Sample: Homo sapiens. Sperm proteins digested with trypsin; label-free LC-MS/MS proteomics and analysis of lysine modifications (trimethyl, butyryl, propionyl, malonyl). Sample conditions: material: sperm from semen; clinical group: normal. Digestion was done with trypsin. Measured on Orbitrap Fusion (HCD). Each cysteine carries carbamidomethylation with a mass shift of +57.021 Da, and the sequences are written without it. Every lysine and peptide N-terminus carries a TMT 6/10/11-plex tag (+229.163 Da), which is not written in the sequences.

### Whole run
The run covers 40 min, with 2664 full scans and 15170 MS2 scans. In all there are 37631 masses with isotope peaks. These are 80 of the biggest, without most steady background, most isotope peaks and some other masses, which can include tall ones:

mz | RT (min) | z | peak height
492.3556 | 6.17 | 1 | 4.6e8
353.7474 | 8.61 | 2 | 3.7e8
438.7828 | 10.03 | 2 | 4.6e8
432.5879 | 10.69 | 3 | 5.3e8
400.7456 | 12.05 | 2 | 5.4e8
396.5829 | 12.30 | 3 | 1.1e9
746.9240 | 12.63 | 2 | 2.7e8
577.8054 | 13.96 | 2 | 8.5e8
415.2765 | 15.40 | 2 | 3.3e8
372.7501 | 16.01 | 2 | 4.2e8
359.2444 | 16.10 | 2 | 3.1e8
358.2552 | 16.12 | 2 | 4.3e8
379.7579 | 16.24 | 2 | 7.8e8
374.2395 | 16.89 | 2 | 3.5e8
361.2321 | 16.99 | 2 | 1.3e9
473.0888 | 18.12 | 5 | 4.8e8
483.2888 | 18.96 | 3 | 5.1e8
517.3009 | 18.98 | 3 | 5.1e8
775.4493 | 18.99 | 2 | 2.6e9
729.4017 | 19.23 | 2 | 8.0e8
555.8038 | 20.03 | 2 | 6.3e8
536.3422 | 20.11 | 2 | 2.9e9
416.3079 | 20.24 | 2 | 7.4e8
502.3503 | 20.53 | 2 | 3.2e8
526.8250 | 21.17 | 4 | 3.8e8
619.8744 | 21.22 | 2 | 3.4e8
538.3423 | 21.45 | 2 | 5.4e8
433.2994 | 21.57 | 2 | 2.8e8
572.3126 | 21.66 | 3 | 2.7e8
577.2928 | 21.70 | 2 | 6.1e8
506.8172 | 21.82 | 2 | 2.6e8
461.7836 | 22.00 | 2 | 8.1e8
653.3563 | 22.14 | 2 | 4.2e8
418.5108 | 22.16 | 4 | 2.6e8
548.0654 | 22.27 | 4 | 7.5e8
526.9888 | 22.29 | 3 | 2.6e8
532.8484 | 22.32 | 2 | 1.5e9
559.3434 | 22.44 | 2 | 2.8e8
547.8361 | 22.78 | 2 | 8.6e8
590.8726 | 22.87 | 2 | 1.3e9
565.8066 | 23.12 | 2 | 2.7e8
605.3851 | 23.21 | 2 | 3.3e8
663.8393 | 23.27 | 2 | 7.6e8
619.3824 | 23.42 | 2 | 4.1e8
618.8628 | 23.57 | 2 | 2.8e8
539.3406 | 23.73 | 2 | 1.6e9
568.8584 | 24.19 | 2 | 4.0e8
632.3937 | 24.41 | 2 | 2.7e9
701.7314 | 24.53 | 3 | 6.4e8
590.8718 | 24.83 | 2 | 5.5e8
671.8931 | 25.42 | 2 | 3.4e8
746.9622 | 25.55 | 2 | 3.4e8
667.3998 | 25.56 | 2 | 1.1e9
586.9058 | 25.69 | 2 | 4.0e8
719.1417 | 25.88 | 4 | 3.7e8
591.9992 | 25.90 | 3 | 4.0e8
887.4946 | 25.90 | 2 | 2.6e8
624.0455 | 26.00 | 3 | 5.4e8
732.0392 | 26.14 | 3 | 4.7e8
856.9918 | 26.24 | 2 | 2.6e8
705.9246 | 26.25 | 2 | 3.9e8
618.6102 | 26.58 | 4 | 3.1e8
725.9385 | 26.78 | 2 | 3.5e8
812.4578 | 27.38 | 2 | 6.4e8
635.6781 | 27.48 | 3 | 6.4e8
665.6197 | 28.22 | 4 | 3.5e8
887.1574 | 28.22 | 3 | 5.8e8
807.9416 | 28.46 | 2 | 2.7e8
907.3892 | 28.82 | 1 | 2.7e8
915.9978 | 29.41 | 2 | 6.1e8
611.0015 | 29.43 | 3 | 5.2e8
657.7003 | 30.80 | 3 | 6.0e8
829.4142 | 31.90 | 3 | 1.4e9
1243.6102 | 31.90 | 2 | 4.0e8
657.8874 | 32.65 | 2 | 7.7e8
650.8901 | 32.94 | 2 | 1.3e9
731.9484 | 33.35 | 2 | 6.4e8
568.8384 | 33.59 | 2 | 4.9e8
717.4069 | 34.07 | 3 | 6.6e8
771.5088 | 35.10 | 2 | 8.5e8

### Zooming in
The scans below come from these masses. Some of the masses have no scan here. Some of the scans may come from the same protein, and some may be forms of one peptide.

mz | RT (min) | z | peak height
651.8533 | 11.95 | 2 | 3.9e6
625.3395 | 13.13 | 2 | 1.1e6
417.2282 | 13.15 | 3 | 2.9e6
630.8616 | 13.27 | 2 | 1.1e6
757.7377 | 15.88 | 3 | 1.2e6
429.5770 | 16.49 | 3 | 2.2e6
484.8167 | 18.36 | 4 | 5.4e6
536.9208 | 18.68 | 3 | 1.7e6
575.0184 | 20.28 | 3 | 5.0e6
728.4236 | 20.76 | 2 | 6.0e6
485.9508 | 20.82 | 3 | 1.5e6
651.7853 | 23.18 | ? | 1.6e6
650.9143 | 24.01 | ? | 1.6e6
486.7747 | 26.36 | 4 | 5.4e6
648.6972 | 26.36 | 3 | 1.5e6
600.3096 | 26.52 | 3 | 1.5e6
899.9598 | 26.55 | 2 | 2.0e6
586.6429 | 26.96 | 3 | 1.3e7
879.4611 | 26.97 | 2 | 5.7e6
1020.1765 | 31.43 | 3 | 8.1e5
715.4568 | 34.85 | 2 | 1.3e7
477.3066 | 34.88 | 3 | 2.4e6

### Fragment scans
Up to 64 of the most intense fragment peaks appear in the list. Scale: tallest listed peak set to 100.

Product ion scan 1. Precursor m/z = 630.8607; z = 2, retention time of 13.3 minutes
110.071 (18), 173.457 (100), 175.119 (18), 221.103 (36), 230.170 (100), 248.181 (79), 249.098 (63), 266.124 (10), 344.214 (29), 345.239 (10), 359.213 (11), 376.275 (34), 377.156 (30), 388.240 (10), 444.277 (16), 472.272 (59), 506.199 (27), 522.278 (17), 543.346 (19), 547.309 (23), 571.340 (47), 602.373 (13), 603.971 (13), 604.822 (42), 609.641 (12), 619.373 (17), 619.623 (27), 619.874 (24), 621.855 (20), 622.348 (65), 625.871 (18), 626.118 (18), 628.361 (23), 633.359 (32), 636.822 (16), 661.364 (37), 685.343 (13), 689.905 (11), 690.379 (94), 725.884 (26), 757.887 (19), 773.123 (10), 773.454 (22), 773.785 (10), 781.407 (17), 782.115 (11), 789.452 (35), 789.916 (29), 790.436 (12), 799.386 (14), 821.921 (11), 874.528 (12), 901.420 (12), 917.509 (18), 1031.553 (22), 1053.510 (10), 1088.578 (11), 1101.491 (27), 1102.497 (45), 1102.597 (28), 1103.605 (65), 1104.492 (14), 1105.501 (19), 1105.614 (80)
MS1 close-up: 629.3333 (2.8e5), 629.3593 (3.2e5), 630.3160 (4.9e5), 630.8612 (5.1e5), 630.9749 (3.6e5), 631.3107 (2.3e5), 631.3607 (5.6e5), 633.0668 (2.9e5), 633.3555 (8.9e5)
Possible identities:
#1 NQVGPCK (60%)
What each peak is:
  230.170 tag ion
  344.214 b1
  376.275 y1
  444.277 a2
  472.272 b2
  543.346 a3
  571.340 b3
  621.855 precursor-18^2
  622.348 precursor-17^2
  628.361 b4
  633.359 y3
  690.379 y4
  789.452 y5
  917.509 y6

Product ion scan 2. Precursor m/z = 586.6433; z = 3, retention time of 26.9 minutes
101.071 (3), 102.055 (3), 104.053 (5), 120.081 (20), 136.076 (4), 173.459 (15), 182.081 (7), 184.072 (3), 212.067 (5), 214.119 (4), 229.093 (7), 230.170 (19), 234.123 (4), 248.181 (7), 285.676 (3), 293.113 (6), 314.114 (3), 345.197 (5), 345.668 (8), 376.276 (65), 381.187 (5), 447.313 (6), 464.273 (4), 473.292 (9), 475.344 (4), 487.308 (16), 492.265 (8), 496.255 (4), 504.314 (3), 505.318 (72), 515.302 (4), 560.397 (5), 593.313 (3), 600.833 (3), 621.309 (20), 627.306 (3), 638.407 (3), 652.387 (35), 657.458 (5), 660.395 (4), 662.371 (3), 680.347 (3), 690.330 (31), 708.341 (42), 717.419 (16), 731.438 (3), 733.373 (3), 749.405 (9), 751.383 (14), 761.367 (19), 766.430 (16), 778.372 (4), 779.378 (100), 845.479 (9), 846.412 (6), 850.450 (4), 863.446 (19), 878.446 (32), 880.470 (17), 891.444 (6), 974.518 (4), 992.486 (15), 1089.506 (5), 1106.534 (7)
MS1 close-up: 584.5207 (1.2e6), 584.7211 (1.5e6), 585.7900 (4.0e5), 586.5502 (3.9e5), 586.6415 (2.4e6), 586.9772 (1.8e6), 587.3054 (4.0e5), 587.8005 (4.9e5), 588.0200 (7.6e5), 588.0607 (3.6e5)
Possible identities:
#1 DFESAVNNFEK (99%)
What each peak is:
  102.055 Imm-E
  120.081 Imm-F
  214.119 int(VN)
  229.093 int(NN)
  230.170 tag ion
  345.197 b1
  376.276 y1
  464.273 a2
  487.308 y2-18
  492.265 b2
  505.318 y2
  593.313 a3
  621.309 b3
  652.387 y3
  680.347 a4
  690.330 b4-18
  708.341 b4
  749.405 y4-17
  751.383 a5
  761.367 b5-18
  766.430 y4
  779.378 b5
  850.450 a6
  863.446 y5-17
  878.446 b6
  880.470 y5
  992.486 b7
  1089.506 b8-17
  1106.534 b8

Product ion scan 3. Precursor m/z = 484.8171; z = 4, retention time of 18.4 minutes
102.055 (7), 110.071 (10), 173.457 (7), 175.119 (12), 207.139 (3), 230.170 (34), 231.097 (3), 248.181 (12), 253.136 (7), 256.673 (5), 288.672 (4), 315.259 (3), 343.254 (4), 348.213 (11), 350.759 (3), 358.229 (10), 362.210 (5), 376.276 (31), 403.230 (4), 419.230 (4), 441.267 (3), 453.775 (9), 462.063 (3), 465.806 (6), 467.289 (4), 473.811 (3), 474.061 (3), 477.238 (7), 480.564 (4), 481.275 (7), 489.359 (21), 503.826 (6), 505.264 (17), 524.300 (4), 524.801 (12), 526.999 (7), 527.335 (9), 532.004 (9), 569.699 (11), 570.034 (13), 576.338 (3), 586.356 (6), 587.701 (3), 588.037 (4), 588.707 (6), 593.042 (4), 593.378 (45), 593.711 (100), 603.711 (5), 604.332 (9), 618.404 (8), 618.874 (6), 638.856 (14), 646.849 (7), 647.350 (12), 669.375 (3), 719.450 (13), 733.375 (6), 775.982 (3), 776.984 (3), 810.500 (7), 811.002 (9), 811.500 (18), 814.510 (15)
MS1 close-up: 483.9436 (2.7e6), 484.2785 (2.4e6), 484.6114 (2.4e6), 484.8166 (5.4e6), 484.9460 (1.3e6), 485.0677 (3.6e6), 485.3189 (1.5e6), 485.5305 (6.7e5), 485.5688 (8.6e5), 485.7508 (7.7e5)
Possible identities:
#1 IKTELCKK (55%)
What each peak is:
  102.055 Imm-E
  230.170 tag ion
  315.259 a1
  343.254 b1
  350.759 b2^2
  376.276 y1
  465.806 b4^2
  480.564 precursor-17^4
  503.826 y4^2
  532.004 y7^3
  618.874 y6^2

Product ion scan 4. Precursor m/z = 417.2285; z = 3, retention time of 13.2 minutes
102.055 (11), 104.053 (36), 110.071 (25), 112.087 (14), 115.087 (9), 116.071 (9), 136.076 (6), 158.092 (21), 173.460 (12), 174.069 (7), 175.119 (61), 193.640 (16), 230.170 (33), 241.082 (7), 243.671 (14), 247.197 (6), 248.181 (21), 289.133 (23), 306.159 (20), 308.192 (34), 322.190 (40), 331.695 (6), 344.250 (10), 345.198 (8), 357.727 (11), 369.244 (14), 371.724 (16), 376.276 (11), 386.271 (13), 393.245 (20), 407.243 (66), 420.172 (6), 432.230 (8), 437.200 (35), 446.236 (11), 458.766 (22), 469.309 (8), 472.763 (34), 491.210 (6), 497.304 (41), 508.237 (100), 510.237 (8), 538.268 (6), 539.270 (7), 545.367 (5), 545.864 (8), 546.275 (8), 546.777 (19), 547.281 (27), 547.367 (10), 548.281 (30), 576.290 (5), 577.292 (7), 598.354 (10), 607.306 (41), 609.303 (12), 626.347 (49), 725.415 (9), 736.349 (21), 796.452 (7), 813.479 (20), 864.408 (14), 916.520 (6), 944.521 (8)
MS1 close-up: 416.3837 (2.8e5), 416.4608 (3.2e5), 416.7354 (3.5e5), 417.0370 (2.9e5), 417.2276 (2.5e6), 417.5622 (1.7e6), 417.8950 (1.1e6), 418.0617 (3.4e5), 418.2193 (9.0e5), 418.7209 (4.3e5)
Possible identities:
#1 RQEVAMMR (99%)
What each peak is:
  102.055 Imm-E
  104.053 Imm-M
  112.087 Imm-R-17
  158.092 y1-17
  175.119 y1
  193.640 b1^2
  230.170 tag ion
  289.133 y2-17
  306.159 y2
  322.190 b3^2
  371.724 b4^2
  386.271 b1
  407.243 b5^2
  420.172 y3-17
  437.200 y3
  472.763 b6^2
  491.210 y4-17
  497.304 b2-17
  508.237 y4
  607.306 y5
  626.347 b3-17
  725.415 b4-17
  736.349 y6
  796.452 b5-17
  813.479 b5
  864.408 y7
  916.520 a6
  944.521 b6

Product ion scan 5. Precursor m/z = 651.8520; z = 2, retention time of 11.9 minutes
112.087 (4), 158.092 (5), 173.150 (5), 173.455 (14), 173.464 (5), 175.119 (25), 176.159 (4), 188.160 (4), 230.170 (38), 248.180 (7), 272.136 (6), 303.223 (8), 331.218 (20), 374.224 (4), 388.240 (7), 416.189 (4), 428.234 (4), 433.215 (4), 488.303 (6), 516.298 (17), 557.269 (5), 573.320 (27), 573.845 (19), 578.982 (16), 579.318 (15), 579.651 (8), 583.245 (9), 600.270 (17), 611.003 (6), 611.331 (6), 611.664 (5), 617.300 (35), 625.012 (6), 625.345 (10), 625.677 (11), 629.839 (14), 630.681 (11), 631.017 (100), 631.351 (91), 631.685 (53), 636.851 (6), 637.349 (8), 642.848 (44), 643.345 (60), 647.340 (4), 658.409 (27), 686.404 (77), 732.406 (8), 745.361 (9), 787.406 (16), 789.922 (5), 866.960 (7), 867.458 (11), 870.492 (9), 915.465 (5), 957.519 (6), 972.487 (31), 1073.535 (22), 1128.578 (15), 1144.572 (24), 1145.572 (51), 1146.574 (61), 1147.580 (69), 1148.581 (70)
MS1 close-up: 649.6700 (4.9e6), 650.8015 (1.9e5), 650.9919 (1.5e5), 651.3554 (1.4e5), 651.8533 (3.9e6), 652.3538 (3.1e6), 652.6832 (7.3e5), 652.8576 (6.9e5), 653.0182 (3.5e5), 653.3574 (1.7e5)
Possible identities:
#1 TGQGLPSSGNR (99%)
What each peak is:
  112.087 Imm-R-17
  158.092 y1-17
  175.119 y1
  230.170 tag ion
  272.136 y2-17
  303.223 a1
  331.218 b1
  388.240 b2
  416.189 y4-17
  433.215 y4
  488.303 a3
  516.298 b3
  573.320 b4
  600.270 y6-17
  617.300 y6
  642.848 precursor-18^2
  643.345 precursor-17^2
  658.409 a5
  686.404 b5
  787.406 y8
  870.492 b7
  915.465 y9
  957.519 b8
  972.487 y10
  1128.578 b10

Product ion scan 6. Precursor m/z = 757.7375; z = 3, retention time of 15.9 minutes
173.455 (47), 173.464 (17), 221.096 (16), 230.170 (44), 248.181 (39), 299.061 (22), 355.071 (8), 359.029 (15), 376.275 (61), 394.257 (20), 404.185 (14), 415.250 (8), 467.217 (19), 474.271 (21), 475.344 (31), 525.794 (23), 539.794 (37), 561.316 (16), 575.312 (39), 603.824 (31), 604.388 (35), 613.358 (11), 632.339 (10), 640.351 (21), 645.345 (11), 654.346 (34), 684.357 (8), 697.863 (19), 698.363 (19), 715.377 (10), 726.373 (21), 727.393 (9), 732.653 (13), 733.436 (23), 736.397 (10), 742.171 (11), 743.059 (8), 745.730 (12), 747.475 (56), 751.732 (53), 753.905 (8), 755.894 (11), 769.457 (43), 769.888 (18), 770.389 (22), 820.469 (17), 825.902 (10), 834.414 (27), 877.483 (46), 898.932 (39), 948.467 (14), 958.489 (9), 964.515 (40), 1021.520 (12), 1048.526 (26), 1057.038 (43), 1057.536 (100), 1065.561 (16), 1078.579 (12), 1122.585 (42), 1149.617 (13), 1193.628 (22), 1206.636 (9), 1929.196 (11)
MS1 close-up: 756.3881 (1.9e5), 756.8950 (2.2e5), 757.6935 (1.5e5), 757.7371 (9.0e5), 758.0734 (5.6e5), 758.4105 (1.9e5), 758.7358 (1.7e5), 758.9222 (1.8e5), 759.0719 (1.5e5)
Possible identities:
#1 AKECMAGTSGSEEVK (99%)
What each peak is:
  230.170 tag ion
  376.275 y1
  394.257 b3^2
  474.271 b4^2
  475.344 y2
  539.794 b5^2
  575.312 b6^2
  603.824 b7^2
  604.388 y3
  645.345 b8-18^2
  654.346 b8^2
  697.863 b9^2
  698.363 b9^2 13C
  726.373 b10^2
  733.436 y4
  751.732 precursor-18^3
  769.888 b11^2
  770.389 b11^2 13C
  820.469 y5
  825.902 b12-17^2
  834.414 b12^2
  877.483 y6
  898.932 b13^2
  948.467 b14^2
  964.515 y7
  1065.561 y8
  1078.579 b5
  1122.585 y9
  1149.617 b6
  1193.628 y10
  1206.636 b7

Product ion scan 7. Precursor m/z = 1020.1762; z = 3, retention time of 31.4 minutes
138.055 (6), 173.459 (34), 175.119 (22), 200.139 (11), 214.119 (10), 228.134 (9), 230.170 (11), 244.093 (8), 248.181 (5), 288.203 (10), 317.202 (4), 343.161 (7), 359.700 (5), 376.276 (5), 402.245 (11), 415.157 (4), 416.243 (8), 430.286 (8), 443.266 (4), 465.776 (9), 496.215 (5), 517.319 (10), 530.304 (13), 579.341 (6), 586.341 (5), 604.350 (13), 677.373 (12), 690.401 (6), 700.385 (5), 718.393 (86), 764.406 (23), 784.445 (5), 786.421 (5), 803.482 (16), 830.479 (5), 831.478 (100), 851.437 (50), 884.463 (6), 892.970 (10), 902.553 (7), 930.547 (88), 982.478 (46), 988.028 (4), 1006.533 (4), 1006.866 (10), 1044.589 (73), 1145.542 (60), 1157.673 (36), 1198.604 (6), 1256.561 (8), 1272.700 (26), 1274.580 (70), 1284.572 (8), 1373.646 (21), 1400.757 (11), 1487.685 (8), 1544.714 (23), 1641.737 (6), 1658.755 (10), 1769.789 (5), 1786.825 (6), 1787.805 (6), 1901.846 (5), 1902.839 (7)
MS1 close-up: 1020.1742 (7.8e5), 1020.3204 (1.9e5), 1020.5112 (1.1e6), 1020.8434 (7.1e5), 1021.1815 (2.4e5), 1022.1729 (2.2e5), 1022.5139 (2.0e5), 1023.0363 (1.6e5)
Possible identities:
#1 SLSSNLVNIDQNGNVEYMSSFQNIR (99%)
What each peak is:
  175.119 y1
  200.139 int(NL-28)
  214.119 int(VN)
  228.134 int(NL)
  230.170 tag ion
  244.093 int(DQ)
  288.203 y2
  317.202 b1
  343.161 int(NID)
  402.245 y3
  415.157 int(DQNG)
  430.286 b2
  517.319 b3
  530.304 y4
  586.341 b4-18
  604.350 b4
  677.373 y5
  690.401 a5
  700.385 b5-18
  718.393 b5
  764.406 y6
  803.482 a6
  831.478 b6
  851.437 y7
  902.553 a7
  930.547 b7
  982.478 y8
  1044.589 b8
  1145.542 y9
  1157.673 b9
  1272.700 b10
  1274.580 y10
  1373.646 y11
  1400.757 b11
  1487.685 y12
  1544.714 y13
  1641.737 y14-17
  1658.755 y14
  1769.789 y15-17
  1786.825 y15
  1901.846 y16
  1902.839 y16 13C

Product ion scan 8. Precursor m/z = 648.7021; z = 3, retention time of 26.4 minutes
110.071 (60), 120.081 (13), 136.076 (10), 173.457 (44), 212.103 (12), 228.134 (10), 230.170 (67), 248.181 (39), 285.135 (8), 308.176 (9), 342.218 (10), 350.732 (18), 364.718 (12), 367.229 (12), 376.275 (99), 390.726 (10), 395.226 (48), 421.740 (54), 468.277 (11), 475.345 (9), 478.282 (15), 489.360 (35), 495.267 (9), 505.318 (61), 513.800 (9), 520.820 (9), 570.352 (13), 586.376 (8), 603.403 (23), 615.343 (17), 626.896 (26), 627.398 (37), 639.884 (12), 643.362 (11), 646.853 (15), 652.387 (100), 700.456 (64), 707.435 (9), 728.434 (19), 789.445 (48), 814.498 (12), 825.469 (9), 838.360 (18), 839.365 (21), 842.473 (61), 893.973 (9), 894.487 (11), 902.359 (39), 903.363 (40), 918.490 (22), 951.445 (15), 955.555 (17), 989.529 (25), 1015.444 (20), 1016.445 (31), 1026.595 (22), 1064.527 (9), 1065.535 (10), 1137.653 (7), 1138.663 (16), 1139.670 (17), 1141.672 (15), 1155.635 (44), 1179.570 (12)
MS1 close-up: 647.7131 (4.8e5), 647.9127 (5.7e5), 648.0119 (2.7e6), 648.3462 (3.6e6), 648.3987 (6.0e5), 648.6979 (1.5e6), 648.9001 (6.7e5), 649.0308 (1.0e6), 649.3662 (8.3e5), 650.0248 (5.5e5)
Possible identities:
#1 HTFLNIAEHFEK (90%)
What each peak is:
  110.071 Imm-H
  120.081 Imm-F
  228.134 int(LN)
  230.170 tag ion
  285.135 int(HF)
  308.176 b3^2
  364.718 b4^2
  367.229 b1
  376.275 y1
  395.226 y4^2
  421.740 b5^2
  468.277 b2
  478.282 b6^2
  495.267 y6^2
  505.318 y2
  513.800 b7^2
  615.343 b3
  646.853 b9^2
  652.387 y3
  728.434 b4
  789.445 y4
  842.473 b5
  918.490 y5
  955.555 b6
  989.529 y6
  1026.595 b7
  1155.635 b8
Probable co-eluting peptide: M[+15.9949]YCSDLLNPNLK (3+, m/z 648.01): y2 489.360, y3 603.403, y4 700.456, y5 814.498, b5 902.359, b6 1015.444

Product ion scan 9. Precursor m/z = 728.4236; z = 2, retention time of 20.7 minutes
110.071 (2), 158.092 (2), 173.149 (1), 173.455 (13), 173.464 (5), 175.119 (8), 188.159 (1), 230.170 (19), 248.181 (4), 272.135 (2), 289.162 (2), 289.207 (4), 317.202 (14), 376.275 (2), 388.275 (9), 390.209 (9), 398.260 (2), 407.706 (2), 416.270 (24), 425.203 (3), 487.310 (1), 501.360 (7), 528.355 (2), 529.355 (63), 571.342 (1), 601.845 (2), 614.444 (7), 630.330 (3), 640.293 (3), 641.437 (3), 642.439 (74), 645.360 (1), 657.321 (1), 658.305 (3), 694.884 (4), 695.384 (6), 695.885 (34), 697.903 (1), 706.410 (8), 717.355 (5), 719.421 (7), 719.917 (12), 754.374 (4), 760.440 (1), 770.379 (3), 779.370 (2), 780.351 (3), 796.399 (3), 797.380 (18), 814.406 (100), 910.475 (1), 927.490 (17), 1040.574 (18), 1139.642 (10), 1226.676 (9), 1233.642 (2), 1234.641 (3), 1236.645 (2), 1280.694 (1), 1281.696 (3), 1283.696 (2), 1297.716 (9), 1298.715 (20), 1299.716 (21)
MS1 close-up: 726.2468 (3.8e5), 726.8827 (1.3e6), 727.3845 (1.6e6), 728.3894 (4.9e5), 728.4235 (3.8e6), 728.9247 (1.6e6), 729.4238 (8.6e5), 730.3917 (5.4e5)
Possible identities:
#1 SVLIPPTETNR (99%)
What each peak is:
  158.092 y1-17
  175.119 y1
  230.170 tag ion
  272.135 y2-17
  289.162 y2
  289.207 a1
  317.202 b1
  388.275 a2
  390.209 y3
  398.260 b2-18
  407.706 y7^2
  416.270 b2
  425.203 int(PPTE)
  501.360 a3
  529.355 b3
  614.444 a4
  640.293 int(PPTETN)
  642.439 b4
  717.355 y6
  719.421 precursor-18^2
  719.917 precursor-18^2 13C
  796.399 y7-18
  797.380 y7-17
  814.406 y7
  927.490 y8
  1040.574 y9
  1139.642 y10

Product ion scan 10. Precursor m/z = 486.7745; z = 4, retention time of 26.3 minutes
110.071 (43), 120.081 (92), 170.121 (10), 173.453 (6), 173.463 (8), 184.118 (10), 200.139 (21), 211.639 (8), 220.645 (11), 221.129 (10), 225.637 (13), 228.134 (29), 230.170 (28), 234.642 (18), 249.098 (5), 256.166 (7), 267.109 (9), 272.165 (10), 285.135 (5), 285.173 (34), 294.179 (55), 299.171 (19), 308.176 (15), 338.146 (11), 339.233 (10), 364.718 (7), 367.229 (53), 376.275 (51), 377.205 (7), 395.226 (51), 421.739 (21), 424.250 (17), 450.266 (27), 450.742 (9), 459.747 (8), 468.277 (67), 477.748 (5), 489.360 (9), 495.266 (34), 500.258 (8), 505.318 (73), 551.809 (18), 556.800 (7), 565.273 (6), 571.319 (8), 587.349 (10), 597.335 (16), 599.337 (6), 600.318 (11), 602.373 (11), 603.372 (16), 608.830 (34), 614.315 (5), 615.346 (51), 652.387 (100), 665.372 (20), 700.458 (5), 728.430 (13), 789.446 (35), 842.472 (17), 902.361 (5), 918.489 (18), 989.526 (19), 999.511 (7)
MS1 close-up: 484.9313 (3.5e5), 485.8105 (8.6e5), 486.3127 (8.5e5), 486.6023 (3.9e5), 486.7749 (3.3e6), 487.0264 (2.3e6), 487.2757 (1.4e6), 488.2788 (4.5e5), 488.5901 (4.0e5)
The same neutral mass as scan 8, in a different charge state and at about the same time. Shared peaks include that scan's y1, y2, y3, y4, y4^2, y5, y6 and y6^2.
Possible identities:
#1 HTFLNIAEHFEK (99%)
What each peak is:
  110.071 Imm-H
  120.081 Imm-F
  184.118 b1^2
  200.139 int(LN-28)
  225.637 b2-18^2
  228.134 int(LN)
  230.170 tag ion
  234.642 b2^2
  249.098 int(EH-18)
  267.109 int(EH)
  285.135 int(HF)
  299.171 b3-18^2
  308.176 b3^2
  338.146 int(AEH)
  339.233 a1
  364.718 b4^2
  367.229 b1
  376.275 y1
  395.226 y4^2
  421.739 b5^2
  450.266 b2-18
  450.742 y5-18^2
  459.747 y5^2
  468.277 b2
  495.266 y6^2
  505.318 y2
  551.809 y7^2
  587.349 a3
  597.335 b3-18
  600.318 y8-17^2
  608.830 y8^2
  615.346 b3
  652.387 y3
  665.372 y9^2
  728.430 b4
  789.446 y4
  842.472 b5
  918.489 y5
  989.526 y6

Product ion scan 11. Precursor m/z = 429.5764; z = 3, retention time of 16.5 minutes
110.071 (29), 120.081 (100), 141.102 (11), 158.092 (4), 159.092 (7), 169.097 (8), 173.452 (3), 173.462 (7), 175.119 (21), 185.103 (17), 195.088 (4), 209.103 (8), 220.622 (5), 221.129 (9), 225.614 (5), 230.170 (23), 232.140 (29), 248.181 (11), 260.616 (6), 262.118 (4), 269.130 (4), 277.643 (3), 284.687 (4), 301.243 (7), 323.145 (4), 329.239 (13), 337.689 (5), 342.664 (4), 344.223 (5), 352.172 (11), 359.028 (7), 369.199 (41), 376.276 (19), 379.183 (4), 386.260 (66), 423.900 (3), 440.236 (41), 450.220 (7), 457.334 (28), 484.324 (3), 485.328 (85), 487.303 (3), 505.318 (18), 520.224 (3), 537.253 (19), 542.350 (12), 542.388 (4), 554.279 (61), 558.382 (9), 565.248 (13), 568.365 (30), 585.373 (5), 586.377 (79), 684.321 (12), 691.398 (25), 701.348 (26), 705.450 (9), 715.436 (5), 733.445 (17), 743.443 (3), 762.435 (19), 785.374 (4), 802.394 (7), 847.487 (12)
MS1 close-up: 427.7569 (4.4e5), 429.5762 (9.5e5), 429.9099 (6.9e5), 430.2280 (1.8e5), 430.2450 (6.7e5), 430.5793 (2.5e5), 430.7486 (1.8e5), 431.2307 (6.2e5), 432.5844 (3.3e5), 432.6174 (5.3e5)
Possible identities:
#1 VGVTFNAHGR (99%)
What each peak is:
  110.071 Imm-H
  120.081 Imm-F
  158.092 y1-17
  175.119 y1
  185.103 y3^2
  195.088 int(HG)
  209.103 int(AH)
  220.622 y4^2
  230.170 tag ion
  232.140 y2
  262.118 int(FN)
  269.130 y5-17^2
  277.643 y5^2
  301.243 a1
  323.145 int(NAH)
  329.239 b1
  342.664 y6-17^2
  352.172 y3-17
  369.199 y3
  386.260 b2
  423.900 precursor-17^3
  440.236 y4
  457.334 a3
  485.328 b3
  537.253 y5-17
  554.279 y5
  558.382 a4
  568.365 b4-18
  586.377 b4
  684.321 y6-17
  701.348 y6
  705.450 a5
  715.436 b5-18
  733.445 b5
  785.374 y7-17
  802.394 y7
  847.487 b6

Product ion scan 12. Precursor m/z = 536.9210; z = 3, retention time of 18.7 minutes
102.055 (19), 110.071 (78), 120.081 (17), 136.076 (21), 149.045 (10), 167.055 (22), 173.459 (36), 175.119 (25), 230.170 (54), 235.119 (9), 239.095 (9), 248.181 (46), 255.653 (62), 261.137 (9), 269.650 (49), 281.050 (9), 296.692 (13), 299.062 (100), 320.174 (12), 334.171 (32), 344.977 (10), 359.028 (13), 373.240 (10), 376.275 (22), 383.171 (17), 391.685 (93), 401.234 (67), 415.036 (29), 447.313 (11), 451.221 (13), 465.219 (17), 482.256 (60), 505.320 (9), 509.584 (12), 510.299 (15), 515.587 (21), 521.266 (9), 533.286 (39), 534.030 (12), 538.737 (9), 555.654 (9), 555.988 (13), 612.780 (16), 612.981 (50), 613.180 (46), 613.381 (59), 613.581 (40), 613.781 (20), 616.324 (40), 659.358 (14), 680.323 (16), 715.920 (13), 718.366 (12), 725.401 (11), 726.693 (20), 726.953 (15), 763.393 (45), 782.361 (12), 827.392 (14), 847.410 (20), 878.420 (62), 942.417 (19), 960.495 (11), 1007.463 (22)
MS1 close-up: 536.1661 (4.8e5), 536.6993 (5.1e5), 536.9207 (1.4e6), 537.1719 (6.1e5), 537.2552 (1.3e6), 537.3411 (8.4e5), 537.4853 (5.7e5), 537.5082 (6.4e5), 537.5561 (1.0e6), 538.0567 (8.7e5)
Possible identities:
#1 GNHEDFM[+15.9949]MNLR (98%)
What each peak is:
  102.055 Imm-E
  110.071 Imm-H
  120.081 Imm-F
  175.119 y1
  230.170 tag ion
  261.137 b3-17^2
  269.650 b3^2
  334.171 b4^2
  373.240 a2
  383.171 b5-17^2
  391.685 b5^2
  401.234 b2
  465.219 b6^2
  510.299 a3
  515.587 precursor-64^3
  521.266 b3-17
  533.286 y4
  538.737 b7^2
  616.324 y5-64
  680.323 y5
  763.393 y6-64
  782.361 b5
  827.392 y6
  878.420 y7-64
  942.417 y7
  1007.463 y8-64

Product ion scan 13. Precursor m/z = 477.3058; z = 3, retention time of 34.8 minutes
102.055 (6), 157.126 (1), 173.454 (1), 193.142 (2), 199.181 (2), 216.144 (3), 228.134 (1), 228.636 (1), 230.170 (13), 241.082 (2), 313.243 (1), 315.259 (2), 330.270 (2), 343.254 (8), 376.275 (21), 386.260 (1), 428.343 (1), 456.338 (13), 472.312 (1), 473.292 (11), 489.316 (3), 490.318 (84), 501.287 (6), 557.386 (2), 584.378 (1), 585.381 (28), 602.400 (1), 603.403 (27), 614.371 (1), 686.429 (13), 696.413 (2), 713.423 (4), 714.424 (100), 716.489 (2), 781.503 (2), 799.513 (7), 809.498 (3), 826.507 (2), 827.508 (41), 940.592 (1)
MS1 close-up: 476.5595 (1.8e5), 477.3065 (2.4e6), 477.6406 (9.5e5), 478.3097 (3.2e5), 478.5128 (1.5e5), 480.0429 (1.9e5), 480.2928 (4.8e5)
Possible identities:
#1 LLEELLNK (99%)
What each peak is:
  102.055 Imm-E
  228.134 int(LN)
  230.170 tag ion
  315.259 a1
  343.254 b1
  376.275 y1
  428.343 a2
  456.338 b2
  473.292 y2-17
  490.318 y2
  557.386 a3
  585.381 b3
  603.403 y3
  686.429 a4
  696.413 b4-18
  714.424 b4
  716.489 y4
  799.513 a5
  809.498 b5-18
  827.508 b5
  940.592 b6

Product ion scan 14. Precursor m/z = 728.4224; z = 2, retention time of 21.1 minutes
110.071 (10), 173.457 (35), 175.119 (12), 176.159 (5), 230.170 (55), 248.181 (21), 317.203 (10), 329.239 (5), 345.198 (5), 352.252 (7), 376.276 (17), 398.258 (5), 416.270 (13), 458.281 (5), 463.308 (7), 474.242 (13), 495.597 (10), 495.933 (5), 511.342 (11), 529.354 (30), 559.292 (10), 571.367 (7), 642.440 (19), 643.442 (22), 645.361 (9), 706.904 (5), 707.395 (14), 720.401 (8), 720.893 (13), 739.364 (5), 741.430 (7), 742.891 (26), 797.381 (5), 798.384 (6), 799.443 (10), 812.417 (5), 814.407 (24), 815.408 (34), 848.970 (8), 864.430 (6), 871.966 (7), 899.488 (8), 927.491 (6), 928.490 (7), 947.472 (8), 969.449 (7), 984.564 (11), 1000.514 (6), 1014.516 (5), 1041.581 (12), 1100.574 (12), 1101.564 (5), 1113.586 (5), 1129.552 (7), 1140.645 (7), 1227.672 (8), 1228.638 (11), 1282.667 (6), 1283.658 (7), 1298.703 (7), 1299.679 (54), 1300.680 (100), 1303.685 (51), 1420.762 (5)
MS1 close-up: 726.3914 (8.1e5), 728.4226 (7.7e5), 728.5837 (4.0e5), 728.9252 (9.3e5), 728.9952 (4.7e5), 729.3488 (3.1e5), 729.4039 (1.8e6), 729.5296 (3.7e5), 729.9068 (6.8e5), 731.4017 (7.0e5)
Same precursor as scan 9 and at about the same time. Recurring here: scan 9's b1, b2, b3, b4, y1, y7 and y8.
Possible identities:
#1 SVLIPPTETNR (98%)
What each peak is:
  175.119 y1
  230.170 tag ion
  317.203 b1
  398.258 b2-18
  416.270 b2
  511.342 b3-18
  529.354 b3
  642.440 b4
  797.381 y7-17
  814.407 y7
  927.491 y8
  928.490 y8 13C
Probable co-eluting peptide: DVDAAYMSK (2+, m/z 729.39): y1 376.276, y2 463.308, b3 559.292, b6 864.430, y6 899.488, y7 1014.516, y8 1113.586

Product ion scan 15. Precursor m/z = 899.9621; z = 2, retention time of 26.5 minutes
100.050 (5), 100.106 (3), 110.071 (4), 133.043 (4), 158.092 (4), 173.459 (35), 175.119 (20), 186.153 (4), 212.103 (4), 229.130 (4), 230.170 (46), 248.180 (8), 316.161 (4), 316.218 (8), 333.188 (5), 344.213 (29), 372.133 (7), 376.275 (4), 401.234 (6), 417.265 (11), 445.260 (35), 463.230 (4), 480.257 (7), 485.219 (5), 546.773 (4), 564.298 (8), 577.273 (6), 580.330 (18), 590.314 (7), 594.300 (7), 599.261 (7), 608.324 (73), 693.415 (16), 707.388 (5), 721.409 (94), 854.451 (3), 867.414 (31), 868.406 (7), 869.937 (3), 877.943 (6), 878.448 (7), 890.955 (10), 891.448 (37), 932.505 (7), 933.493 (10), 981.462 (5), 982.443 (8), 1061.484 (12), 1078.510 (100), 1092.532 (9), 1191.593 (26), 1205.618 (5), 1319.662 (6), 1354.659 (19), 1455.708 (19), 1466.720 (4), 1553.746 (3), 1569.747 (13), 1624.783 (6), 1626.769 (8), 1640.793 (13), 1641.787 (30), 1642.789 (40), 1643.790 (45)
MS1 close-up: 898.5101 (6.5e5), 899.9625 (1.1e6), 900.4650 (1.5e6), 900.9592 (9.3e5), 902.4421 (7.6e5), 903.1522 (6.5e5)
Possible identities:
#1 NTYLPNCINFSAR (99%)
What each peak is:
  133.043 Imm-C(cam)
  158.092 y1-17
  175.119 y1
  212.103 int(PN)
  229.130 y2-17
  230.170 tag ion
  316.161 y3-17
  316.218 a1
  333.188 y3
  344.213 b1
  372.133 int(PNC)
  417.265 a2
  445.260 b2
  463.230 y4-17
  480.257 y4
  485.219 int(LPNC)
  577.273 y5-17
  580.330 a3
  590.314 b3-18
  594.300 y5
  599.261 int(PNCIN)
  608.324 b3
  693.415 a4
  707.388 y6
  721.409 b4
  867.414 y7
  890.955 precursor-18^2
  891.448 precursor-17^2
  932.505 b6
  981.462 y8
  1061.484 y9-17
  1078.510 y9
  1092.532 b7
  1191.593 y10
  1205.618 b8
  1319.662 b9
  1354.659 y11
  1455.708 y12
  1466.720 b10

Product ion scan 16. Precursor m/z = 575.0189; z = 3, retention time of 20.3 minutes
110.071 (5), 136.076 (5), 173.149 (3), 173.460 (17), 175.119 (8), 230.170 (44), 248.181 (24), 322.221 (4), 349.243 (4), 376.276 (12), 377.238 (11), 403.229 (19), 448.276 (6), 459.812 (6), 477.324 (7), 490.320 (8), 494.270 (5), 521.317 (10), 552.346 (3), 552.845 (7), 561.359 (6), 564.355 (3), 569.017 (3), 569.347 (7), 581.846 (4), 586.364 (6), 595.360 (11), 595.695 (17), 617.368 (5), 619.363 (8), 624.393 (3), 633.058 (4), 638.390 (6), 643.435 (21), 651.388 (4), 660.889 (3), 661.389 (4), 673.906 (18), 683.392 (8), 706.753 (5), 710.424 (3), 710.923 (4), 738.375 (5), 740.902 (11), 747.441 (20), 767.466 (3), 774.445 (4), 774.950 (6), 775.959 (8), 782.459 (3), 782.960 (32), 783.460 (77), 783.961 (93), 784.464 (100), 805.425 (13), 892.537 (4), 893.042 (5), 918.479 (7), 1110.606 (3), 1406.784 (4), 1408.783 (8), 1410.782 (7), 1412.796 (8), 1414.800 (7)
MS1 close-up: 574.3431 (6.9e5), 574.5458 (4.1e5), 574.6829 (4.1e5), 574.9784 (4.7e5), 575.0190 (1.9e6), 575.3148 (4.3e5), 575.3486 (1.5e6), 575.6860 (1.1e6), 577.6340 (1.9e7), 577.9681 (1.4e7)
Possible identities:
#1 FALKGEENK (99%)
What each peak is:
  230.170 tag ion
  349.243 a1
  376.276 y1
  377.238 b1
  448.276 b2
  459.812 b4^2
  490.320 y2
  552.845 b6^2
  561.359 b3
  569.017 precursor-18^3
  569.347 precursor-17^3
  581.846 y6^2
  617.368 b7^2
  619.363 y3
  638.390 y7^2
  673.906 y8^2
  805.425 y5

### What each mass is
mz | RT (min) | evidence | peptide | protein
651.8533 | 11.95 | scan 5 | TGQGLPSSGNR | DNAH3
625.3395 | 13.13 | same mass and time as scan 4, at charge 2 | RQEVAMMR | DNAH3
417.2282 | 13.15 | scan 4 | RQEVAMMR | DNAH3
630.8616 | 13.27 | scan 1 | NQVGPCK (uncertain) | DNAH3, if the peptide is right
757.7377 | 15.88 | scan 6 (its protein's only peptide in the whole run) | AKECMAGTSGSEEVK | KTN1 (rests on one peptide)
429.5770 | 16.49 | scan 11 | VGVTFNAHGR | PPEF1
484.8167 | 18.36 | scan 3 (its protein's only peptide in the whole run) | IKTELCKK (uncertain) | GLG1, if the peptide is right (rests on one peptide)
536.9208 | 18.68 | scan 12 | GNHEDFM[+15.9949]MNLR | PPEF1
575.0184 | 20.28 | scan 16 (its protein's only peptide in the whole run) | FALKGEENK | ARMC3 (rests on one peptide)
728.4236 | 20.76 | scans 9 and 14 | SVLIPPTETNR | PPEF1
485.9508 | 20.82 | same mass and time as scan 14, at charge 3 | SVLIPPTETNR | PPEF1
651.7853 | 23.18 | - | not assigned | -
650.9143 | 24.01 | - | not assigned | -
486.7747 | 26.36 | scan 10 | HTFLNIAEHFEK | EXOC2
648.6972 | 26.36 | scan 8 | HTFLNIAEHFEK | EXOC2
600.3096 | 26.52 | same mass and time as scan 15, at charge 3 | NTYLPNCINFSAR | DNAH3
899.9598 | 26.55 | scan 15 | NTYLPNCINFSAR | DNAH3
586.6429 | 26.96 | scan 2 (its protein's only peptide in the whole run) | DFESAVNNFEK | ODAD4 (rests on one peptide)
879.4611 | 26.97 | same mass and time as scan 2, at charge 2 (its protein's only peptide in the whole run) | DFESAVNNFEK | ODAD4 (rests on one peptide)
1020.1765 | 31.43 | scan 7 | SLSSNLVNIDQNGNVEYMSSFQNIR | PPEF1
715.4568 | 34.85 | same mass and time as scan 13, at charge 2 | LLEELLNK | EXOC2
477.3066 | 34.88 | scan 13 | LLEELLNK | EXOC2

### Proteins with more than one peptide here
- Scans 4, 5 and 15: 3 peptides of Dynein axonemal heavy chain 3 (DNAH3, Q8TD57). These scans cover residues 142-152, 2094-2106 and 2669-2676 of its 4116 residues. Scan 1 may belong here too.
- Scans 7, 9, 11, 12 and 14: 4 peptides of Serine/threonine-protein phosphatase with EF-hands 1 (PPEF1, O14829). These scans cover residues 232-242, 307-317, 328-337 and 524-548 of its 653 residues.
- Scans 8, 10 and 13: 2 peptides of Exocyst complex component 2 (EXOC2, Q96KP1). These scans cover residues 724-735 and 895-902 of its 924 residues.